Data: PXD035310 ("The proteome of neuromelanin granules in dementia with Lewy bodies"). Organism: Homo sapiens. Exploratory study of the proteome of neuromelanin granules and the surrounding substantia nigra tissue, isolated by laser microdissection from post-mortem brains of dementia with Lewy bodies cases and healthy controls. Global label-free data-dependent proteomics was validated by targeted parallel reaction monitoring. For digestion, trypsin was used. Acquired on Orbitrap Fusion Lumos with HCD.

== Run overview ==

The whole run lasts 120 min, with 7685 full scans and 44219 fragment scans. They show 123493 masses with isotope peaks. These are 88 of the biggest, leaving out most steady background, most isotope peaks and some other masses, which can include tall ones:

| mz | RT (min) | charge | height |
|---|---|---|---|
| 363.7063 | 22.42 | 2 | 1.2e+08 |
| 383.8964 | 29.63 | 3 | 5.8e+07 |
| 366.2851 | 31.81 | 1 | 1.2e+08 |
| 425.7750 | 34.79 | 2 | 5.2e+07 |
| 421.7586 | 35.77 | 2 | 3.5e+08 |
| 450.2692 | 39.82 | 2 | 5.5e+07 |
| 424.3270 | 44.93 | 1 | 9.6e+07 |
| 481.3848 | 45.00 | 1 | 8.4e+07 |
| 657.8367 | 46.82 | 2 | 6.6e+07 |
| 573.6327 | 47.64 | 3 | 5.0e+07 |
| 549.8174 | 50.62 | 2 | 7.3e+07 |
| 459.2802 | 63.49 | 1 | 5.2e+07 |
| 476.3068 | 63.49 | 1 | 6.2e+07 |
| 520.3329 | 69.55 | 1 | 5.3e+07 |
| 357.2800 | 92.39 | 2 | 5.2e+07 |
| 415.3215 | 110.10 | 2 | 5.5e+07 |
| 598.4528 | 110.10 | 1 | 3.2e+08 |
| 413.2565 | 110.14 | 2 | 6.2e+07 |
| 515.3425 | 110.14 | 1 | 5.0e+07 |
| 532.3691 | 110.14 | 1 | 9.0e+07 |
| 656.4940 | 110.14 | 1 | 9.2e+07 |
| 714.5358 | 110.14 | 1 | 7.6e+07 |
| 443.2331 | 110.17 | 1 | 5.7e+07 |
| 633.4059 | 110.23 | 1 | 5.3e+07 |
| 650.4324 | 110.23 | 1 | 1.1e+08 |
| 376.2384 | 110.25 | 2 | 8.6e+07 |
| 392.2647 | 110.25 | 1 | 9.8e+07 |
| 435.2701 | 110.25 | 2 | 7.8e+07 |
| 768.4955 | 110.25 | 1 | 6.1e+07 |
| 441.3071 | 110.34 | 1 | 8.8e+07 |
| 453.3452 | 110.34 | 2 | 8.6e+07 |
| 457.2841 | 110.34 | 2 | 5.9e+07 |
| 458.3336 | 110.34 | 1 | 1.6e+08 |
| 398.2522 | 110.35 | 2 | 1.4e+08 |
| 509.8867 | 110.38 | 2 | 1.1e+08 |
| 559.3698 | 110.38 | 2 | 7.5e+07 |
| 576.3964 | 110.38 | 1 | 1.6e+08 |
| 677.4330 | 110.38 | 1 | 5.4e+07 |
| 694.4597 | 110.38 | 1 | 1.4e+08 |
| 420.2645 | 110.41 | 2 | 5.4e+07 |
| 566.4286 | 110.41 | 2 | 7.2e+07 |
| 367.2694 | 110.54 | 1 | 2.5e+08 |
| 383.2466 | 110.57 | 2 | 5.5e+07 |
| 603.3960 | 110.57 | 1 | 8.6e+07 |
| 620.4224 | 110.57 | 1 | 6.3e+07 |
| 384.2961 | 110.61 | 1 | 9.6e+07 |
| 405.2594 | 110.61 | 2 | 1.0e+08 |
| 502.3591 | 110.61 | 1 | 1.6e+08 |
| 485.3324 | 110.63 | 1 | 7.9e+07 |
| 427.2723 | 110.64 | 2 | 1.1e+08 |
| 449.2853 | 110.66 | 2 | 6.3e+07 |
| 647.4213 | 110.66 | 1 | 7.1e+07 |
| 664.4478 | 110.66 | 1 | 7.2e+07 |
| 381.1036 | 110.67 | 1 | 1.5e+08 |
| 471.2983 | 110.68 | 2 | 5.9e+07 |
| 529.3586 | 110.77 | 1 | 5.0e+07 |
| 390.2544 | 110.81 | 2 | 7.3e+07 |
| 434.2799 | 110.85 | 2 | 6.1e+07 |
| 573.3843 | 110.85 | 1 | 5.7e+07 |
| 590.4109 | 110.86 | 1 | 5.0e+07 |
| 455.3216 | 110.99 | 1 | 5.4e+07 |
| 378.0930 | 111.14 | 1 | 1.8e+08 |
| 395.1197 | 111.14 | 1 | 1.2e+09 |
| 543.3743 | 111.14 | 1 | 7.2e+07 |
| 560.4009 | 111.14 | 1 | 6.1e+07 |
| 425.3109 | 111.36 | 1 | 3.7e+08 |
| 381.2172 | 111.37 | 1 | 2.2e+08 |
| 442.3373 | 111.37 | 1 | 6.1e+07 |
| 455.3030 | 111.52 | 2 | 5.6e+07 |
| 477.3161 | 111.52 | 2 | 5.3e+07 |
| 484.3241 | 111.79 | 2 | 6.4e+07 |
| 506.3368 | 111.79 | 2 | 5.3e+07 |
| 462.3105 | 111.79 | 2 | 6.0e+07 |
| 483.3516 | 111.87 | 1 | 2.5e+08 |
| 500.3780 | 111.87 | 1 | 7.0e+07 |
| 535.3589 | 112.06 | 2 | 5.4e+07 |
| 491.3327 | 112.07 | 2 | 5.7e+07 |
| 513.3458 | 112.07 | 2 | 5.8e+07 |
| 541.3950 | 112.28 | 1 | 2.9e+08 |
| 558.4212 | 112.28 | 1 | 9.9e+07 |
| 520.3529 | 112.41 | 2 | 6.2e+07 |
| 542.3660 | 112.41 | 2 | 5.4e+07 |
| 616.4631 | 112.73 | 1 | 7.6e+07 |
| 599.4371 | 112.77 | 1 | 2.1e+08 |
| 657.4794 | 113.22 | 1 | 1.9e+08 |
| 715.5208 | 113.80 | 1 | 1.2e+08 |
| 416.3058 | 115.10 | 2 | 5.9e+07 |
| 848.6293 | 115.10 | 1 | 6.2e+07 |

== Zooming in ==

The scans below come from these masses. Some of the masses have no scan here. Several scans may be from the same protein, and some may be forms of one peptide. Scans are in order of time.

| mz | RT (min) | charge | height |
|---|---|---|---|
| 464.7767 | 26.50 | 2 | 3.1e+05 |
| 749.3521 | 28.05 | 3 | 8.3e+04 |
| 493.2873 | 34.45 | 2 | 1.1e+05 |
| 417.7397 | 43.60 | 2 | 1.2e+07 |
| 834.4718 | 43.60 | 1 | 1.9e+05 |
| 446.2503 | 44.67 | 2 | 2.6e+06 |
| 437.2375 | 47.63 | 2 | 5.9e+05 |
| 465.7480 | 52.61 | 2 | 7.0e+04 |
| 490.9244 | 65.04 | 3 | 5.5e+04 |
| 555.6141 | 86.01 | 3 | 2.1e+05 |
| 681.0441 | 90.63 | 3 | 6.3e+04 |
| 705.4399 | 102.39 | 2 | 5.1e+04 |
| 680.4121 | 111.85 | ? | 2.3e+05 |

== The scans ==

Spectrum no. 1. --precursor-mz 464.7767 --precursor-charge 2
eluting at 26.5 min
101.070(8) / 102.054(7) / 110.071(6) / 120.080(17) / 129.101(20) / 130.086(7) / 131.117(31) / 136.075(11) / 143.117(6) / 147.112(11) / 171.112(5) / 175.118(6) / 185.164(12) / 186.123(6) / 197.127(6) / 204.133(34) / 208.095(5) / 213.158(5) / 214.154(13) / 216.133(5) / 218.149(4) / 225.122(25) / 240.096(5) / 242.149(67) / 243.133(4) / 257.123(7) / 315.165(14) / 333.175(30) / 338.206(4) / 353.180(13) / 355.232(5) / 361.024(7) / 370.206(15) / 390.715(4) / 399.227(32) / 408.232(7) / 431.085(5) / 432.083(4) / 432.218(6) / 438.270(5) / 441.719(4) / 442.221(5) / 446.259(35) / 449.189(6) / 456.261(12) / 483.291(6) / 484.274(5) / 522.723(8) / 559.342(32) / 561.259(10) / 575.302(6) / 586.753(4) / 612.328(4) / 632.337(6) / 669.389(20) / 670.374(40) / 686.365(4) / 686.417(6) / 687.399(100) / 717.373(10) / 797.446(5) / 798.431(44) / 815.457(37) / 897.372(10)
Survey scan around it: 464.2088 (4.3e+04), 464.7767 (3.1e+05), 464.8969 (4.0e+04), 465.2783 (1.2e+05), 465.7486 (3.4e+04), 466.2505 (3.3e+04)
Labelled peaks: 147.112: y1, 204.133: y2, 333.175: y3, 446.259: y4, 559.342: y5, 687.399: y6, 815.457: y7, 408.232: y7++, 242.149: b2, 370.206: b3, 483.291: b4, 129.101: y1-H2O, 130.086: y1-NH3, 186.123: y2-H2O, 315.165: y3-H2O, 669.389: y6-H2O, 670.374: y6-NH3, 797.446: y7-H2O, 798.431: y7-NH3, 399.227: y7-H2O++, 225.122: b2-NH3, 353.180: b3-NH3, 214.154: a2, 456.261: prec-NH3++, 243.133: IE internal, 257.123: QQ internal, 355.232: QII internal, 484.274: QIIE internal, 101.070: immonium Q, 102.054: immonium E
Shortlist:
1) IQQIIEGK (very strong, 99%)
Source protein: Dynamin-like GTPase OPA1, mitochondrial (OPA1, O60313)

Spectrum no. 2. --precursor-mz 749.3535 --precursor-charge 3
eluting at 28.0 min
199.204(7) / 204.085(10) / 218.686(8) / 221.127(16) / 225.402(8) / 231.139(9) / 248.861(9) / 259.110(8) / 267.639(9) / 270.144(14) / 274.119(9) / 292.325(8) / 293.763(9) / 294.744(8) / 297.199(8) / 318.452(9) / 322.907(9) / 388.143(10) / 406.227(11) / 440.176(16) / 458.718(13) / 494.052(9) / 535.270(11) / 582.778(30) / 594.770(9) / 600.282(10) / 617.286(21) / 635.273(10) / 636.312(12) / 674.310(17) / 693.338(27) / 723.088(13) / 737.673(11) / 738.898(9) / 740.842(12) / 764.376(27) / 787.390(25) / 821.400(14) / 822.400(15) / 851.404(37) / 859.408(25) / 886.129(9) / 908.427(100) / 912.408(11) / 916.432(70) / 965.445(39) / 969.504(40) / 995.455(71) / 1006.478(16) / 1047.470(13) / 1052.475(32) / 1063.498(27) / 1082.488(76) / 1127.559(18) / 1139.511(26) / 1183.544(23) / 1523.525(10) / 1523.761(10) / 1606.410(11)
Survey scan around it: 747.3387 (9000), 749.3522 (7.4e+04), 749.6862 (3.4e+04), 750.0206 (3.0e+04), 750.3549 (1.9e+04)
Labelled peaks: 693.338: y6, 764.376: y7, 851.404: y8, 908.427: y9, 995.455: y10, 1082.488: y11, 1183.544: y12, 617.286: b5, 674.310: b6, 787.390: b7, 916.432: b8, 458.718: b8++, 1063.498: b9, 582.778: b10++, 270.144: b2-NH3, 388.143: SENG internal
Shortlist:
1) [+57.0215]-TKSENGLEFTSSGSANTETTK (weak, 50%)
2) TK[+57.0215]SENGLEFTSSGSANTETTK (very weak, 20%)
3) TKSE[+57.0215]NGLEFTSSGSANTETTK (very weak, 5%)
Too few site-determining ions to place the modification firmly.
Source protein: Non-selective voltage-gated ion channel VDAC1 (VDAC1, P21796), if the peptide is right

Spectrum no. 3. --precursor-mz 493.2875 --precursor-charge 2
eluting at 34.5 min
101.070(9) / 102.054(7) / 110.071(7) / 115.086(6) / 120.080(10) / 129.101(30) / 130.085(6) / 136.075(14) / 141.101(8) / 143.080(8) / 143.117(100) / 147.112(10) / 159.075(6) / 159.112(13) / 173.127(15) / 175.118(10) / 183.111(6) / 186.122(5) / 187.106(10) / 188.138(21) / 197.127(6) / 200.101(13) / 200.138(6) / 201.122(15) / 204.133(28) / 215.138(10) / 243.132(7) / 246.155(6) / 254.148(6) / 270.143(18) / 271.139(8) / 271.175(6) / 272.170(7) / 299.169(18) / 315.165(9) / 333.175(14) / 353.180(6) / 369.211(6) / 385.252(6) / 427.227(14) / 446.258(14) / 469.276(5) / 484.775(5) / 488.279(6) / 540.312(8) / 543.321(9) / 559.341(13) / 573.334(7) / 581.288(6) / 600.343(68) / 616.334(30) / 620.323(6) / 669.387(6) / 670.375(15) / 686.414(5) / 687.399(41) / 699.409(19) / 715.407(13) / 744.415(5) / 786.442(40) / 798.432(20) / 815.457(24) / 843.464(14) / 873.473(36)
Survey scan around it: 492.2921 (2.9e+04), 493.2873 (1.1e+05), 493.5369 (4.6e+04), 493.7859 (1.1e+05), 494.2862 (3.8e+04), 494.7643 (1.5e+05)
Compared with scan 1, this peptide measures about 57.02 Da heavier. The peaks in common include scan 1's y1, y2, y3, y4, y5, y6 and y7. Shifted by that mass: scan 1's b2 to 299.169, b3 to 427.227, b4 to 540.312.
Labelled peaks: 147.112: y1, 204.133: y2, 333.175: y3, 446.258: y4, 559.341: y5, 687.399: y6, 815.457: y7, 299.169: b2, 427.227: b3, 540.312: b4, 129.101: y1-H2O, 130.085: y1-NH3, 186.122: y2-H2O, 187.106: y2-NH3, 315.165: y3-H2O, 669.387: y6-H2O, 670.375: y6-NH3, 798.432: y7-NH3, 143.117: a1, 271.175: a2, 484.775: prec-NH3++, 101.070: immonium Q, 102.054: immonium E
Shortlist:
1) [+57.0215]-IQQIIEGK (strong, 90%)
Source protein: Dynamin-like GTPase OPA1, mitochondrial (OPA1, O60313)

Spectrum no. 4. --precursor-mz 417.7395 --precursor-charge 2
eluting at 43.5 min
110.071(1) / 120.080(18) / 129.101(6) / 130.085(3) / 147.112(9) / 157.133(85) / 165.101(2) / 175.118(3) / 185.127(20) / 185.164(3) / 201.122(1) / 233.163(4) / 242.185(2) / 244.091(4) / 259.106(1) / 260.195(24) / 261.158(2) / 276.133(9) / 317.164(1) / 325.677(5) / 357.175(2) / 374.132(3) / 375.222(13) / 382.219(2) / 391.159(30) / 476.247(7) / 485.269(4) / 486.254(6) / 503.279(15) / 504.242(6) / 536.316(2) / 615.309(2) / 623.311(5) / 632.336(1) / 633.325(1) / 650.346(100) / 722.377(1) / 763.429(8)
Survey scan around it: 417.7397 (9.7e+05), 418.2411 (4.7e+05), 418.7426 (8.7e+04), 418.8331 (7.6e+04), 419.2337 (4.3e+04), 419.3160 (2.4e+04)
Labelled peaks: 147.112: y1, 260.195: y2, 375.222: y3, 503.279: y4, 650.346: y5, 325.677: y5++, 763.429: y6, 382.219: y6++, 185.127: b2, 129.101: y1-H2O, 130.085: y1-NH3, 242.185: y2-H2O, 485.269: y4-H2O, 486.254: y4-NH3, 632.336: y5-H2O, 633.325: y5-NH3, 317.164: y5-NH3++, 157.133: a2, 233.163: LF-CO internal, 244.091: QD internal, 261.158: LF internal, 276.133: FQ internal, 357.175: QDI internal, 391.159: FQD internal, 504.242: LFQD internal, 120.080: immonium F
Shortlist:
1) ALFQDIK (very strong, 99%)
Source protein: Ferritin light chain (FTL, P02792)

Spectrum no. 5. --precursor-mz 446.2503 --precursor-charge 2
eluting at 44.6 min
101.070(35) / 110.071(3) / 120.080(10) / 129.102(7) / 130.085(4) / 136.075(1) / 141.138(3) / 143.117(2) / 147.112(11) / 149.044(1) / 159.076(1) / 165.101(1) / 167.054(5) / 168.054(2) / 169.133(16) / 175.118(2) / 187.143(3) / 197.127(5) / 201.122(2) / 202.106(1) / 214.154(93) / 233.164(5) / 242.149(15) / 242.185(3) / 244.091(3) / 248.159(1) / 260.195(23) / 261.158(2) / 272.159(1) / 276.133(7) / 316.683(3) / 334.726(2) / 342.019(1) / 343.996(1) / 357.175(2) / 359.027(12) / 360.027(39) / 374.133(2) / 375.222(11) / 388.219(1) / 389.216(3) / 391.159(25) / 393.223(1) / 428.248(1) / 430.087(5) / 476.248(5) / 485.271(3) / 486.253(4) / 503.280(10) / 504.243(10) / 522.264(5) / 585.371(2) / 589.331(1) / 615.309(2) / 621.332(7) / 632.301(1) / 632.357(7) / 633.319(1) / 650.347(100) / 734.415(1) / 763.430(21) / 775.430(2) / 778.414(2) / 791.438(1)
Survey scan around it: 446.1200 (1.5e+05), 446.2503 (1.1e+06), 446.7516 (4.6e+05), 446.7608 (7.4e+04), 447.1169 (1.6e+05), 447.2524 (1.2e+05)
Against scan 4, the neutral mass is about 57.02 Da heavier. Shared peaks include that scan's y1, y2, y3, y4, y5 and y6. Moved by the same mass: scan 4's b2 to 242.149.
Labelled peaks: 147.112: y1, 260.195: y2, 375.222: y3, 503.280: y4, 650.347: y5, 763.430: y6, 242.149: b2, 389.216: b3, 632.301: b5, 129.102: y1-H2O, 130.085: y1-NH3, 242.185: y2-H2O, 485.271: y4-H2O, 486.253: y4-NH3, 633.319: y5-NH3, 101.070: a1, 214.154: a2, 233.164: LF-CO internal, 244.091: QD internal, 261.158: LF internal, 276.133: FQ internal, 357.175: QDI internal, 391.159: FQD internal, 504.243: LFQD internal, 120.080: immonium F
Shortlist:
1) [+57.0215]-ALFQDIK (strong, 85%)
Source protein: Ferritin light chain (FTL, P02792)

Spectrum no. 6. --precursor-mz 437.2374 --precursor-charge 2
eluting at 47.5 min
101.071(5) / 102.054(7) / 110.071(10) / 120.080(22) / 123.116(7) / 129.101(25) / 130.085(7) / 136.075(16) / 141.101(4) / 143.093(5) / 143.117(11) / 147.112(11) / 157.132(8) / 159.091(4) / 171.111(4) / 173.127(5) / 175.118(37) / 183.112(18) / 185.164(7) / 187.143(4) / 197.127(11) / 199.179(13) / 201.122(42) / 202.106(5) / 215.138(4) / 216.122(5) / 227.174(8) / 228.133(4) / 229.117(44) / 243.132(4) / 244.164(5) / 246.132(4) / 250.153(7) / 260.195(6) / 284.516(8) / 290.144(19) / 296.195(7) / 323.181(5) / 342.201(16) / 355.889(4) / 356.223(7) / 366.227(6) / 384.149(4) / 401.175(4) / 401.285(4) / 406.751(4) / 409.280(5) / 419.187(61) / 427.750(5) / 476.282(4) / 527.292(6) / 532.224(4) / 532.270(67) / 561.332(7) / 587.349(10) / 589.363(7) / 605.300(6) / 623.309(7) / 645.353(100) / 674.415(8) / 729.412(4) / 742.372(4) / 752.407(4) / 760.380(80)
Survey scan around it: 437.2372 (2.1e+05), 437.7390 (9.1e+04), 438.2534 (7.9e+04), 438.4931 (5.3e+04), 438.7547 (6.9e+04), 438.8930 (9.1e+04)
Labelled peaks: 175.118: y1, 290.144: y2, 419.187: y3, 532.270: y4, 645.353: y5, 323.181: y5++, 760.380: y6, 229.117: b2, 342.201: b3, 401.175: y3-H2O, 742.372: y6-H2O, 201.122: a2, 199.179: LL-CO internal, 215.138: LE-CO internal, 227.174: LL internal, 243.132: LE internal, 102.054: immonium E
Shortlist:
1) LDLLEDR (very strong, 99%)
Source protein: Neutral alpha-glucosidase AB (GANAB, Q14697)

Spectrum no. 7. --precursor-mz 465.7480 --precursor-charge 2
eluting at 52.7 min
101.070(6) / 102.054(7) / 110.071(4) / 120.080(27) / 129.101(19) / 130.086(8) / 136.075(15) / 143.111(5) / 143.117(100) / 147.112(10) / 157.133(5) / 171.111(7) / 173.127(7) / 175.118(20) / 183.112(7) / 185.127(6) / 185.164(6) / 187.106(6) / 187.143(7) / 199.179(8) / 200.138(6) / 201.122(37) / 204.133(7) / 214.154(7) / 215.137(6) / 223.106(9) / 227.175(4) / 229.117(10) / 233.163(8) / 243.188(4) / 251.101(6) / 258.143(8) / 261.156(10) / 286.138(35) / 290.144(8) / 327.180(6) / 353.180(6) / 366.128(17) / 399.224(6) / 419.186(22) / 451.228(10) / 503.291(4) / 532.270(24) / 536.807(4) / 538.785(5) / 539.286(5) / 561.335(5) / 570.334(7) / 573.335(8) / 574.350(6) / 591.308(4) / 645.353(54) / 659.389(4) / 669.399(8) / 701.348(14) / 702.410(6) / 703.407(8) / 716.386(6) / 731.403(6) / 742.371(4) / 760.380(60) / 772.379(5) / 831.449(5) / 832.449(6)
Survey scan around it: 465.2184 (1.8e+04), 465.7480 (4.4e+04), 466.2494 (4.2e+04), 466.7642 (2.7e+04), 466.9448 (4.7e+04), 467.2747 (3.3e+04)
Compared with scan 6, the neutral mass is about 57.02 Da heavier. Shared peaks include scan 6's y1, y2, y3, y4, y5 and y6. Shifted by that mass: that scan's b2 to 286.138, b3 to 399.224.
Labelled peaks: 175.118: y1, 290.144: y2, 419.186: y3, 532.270: y4, 645.353: y5, 760.380: y6, 171.111: b1, 286.138: b2, 399.224: b3, 742.371: y6-H2O, 143.117: a1, 258.143: a2, 199.179: LL-CO internal, 201.122: DL-CO internal, 227.175: LL internal, 229.117: DL internal, 102.054: immonium E
Shortlist:
1) [+57.0215]-LDLLEDR (strong, 85%)
Source protein: Neutral alpha-glucosidase AB (GANAB, Q14697)

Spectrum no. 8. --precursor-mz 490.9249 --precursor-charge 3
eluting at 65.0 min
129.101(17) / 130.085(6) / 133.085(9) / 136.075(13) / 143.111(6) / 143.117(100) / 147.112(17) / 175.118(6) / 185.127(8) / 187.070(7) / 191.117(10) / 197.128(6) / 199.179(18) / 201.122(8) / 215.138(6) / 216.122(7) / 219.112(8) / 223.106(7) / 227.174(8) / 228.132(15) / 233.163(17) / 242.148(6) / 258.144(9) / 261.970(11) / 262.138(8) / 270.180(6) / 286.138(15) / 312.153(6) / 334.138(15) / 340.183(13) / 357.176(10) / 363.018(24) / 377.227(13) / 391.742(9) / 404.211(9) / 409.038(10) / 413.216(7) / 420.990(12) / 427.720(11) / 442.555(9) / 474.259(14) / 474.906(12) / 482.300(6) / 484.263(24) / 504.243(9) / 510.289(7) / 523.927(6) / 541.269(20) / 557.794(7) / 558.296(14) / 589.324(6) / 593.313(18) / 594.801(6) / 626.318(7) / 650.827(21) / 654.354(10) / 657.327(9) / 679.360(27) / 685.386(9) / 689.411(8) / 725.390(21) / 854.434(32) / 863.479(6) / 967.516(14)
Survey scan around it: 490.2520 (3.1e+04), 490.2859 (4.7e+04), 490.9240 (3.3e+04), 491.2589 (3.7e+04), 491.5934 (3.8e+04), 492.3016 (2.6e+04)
Labelled peaks: 147.112: y1, 404.211: y3, 541.269: y4, 654.354: y5, 725.390: y6, 854.434: y7, 427.720: y7++, 967.516: y8, 484.263: y8++, 557.794: y9++, 593.313: y10++, 650.827: y11++, 286.138: b2, 357.176: b3, 504.243: b4, 129.101: y1-H2O, 130.085: y1-NH3, 143.117: a1, 258.144: a2, 185.127: AL internal, 187.070: DA internal, 191.117: AF-CO internal, 219.112: AF internal, 334.138: DAF internal
Shortlist:
1) [+57.0215]-LDAFIEALHQEK (strong, 85%)
Source protein: Dynamin-like GTPase OPA1, mitochondrial (OPA1, O60313)

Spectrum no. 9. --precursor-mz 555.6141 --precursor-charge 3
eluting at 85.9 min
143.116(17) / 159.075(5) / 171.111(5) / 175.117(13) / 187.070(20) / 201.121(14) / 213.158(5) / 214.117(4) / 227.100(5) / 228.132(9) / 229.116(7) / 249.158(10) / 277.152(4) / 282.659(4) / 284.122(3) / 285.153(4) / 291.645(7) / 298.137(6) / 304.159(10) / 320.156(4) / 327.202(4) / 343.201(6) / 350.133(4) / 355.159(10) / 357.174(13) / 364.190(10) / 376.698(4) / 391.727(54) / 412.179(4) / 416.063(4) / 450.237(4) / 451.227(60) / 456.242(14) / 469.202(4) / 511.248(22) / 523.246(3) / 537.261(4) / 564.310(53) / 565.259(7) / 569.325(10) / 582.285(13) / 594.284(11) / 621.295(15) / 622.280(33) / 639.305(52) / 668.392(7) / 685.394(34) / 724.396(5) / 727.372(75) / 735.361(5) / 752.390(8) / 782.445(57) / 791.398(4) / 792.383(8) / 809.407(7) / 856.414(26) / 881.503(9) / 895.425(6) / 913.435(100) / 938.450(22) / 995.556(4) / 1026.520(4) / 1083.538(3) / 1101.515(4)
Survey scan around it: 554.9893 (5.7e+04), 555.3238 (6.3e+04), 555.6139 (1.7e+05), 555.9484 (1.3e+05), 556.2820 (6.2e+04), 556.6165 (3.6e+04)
Labelled peaks: 175.117: y1, 304.159: y2, 451.227: y3, 564.310: y4, 282.659: y4++, 727.372: y5, 364.190: y5++, 856.414: y6, 913.435: y7, 1026.520: y8, 1083.538: y9, 171.111: b1, 228.132: b2, 285.153: b3, 511.248: b5, 582.285: b6, 639.305: b7, 752.390: b8, 809.407: b9, 938.450: b10, 1101.515: b11, 895.425: y7-H2O, 621.295: b7-H2O, 791.398: b9-H2O, 143.116: a1, 724.396: a8, 159.075: GE-CO internal, 187.070: GE internal, 227.100: PE internal, 249.158: YL-CO internal, 277.152: YL internal, 284.122: GPE internal, 298.137: PEA internal, 350.133: GEY internal, 355.159: GPEA internal, 357.174: GLGE internal
Shortlist:
1) [+57.0215]-LGGPEAGLGEYLFER (moderate, 70%)
2) LGGPE[+57.0215]AGLGEYLFER (very weak, 5%)
Too few site-determining ions to place the modification firmly.
Source protein: Ferritin light chain (FTL, P02792), if the peptide is right

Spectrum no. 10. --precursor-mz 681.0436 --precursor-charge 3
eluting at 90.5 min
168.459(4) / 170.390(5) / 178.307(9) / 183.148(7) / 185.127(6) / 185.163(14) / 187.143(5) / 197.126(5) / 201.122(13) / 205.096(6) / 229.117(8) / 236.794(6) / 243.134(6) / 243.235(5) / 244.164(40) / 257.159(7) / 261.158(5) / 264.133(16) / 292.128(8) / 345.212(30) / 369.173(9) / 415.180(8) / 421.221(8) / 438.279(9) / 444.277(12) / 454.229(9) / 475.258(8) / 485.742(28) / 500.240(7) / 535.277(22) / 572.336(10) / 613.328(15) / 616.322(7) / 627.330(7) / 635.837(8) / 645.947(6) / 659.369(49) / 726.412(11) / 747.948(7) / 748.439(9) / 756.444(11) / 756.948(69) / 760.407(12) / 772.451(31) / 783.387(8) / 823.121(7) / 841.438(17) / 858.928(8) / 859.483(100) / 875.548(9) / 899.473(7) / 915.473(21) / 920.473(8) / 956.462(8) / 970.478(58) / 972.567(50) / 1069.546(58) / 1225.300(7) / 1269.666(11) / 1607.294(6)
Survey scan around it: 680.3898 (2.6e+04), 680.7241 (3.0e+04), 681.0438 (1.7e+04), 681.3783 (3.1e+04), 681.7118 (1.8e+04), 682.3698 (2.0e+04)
Labelled peaks: 244.164: y2, 345.212: y3, 444.277: y4, 572.336: y5, 659.369: y6, 772.451: y7, 859.483: y8, 972.567: y9, 257.159: b2, 500.240: b4, 613.328: b5, 726.412: b6, 841.438: b7, 421.221: b7++, 970.478: b8, 485.742: b8++, 1069.546: b9, 535.277: b9++, 1269.666: b11, 899.473: b16++, 201.122: IS internal, 229.117: LD internal, 243.134: EI internal
Shortlist:
1) [+57.0215]-AKNEILDEVISLSQVTPK (very weak, 30%)
2) AK[+57.0215]NEILDEVISLSQVTPK (very weak, 30%)
Too few site-determining ions to place the modification firmly.
Source protein: Dynamin-like GTPase OPA1, mitochondrial (OPA1, O60313), if the peptide is right

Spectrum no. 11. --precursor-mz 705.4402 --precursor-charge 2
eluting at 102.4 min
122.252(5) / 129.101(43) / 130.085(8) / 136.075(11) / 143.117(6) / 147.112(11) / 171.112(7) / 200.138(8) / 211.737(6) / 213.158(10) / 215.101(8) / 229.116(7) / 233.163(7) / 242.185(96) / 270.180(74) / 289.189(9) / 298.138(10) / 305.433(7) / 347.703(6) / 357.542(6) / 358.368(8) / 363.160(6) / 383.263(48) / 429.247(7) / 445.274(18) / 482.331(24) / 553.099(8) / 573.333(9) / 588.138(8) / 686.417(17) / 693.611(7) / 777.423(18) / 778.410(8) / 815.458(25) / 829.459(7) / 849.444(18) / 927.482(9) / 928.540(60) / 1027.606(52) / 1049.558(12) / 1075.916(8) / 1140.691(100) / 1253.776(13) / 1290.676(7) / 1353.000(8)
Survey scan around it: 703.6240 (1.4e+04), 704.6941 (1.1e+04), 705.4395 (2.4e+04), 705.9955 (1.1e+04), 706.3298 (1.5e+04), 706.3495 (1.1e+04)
Labelled peaks: 147.112: y1, 445.274: y4, 573.333: y5, 686.417: y6, 815.458: y7, 928.540: y8, 1027.606: y9, 1140.691: y10, 1253.776: y11, 270.180: b2, 383.263: b3, 482.331: b4, 130.085: y1-NH3, 129.101: a1, 242.185: a2, 143.117: GL-CO internal, 171.112: GL internal, 213.158: LV internal
Shortlist:
1) [+57.0215]-VLLVLELQGLQK (moderate, 80%)
Source protein: Neutral alpha-glucosidase AB (GANAB, Q14697), if the peptide is right

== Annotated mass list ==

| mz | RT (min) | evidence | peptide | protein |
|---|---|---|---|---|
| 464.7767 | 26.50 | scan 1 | IQQIIEGK | OPA1 |
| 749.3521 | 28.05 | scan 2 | [+57.0215]-TKSENGLEFTSSGSANTETTK (only a guess) | VDAC1, if the peptide is right |
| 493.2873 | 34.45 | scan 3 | [+57.0215]-IQQIIEGK | OPA1 |
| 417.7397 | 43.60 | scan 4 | ALFQDIK | FTL |
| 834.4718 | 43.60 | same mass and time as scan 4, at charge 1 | ALFQDIK | FTL |
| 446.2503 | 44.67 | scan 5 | [+57.0215]-ALFQDIK | FTL |
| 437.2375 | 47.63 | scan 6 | LDLLEDR | GANAB |
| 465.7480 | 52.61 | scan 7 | [+57.0215]-LDLLEDR | GANAB |
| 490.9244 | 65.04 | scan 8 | [+57.0215]-LDAFIEALHQEK | OPA1 |
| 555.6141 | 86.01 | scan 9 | [+57.0215]-LGGPEAGLGEYLFER (uncertain) | FTL, if the peptide is right |
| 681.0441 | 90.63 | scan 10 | [+57.0215]-AKNEILDEVISLSQVTPK (only a guess) | OPA1, if the peptide is right |
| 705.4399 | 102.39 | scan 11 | [+57.0215]-VLLVLELQGLQK (uncertain) | GANAB, if the peptide is right |
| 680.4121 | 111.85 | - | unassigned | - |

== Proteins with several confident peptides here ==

- Scans 1, 3 and 8: 2 peptides of Dynamin-like GTPase OPA1, mitochondrial (OPA1, O60313). These scans cover residues 482-489 and 949-960 of its 960 residues. Scan 10 may belong here too.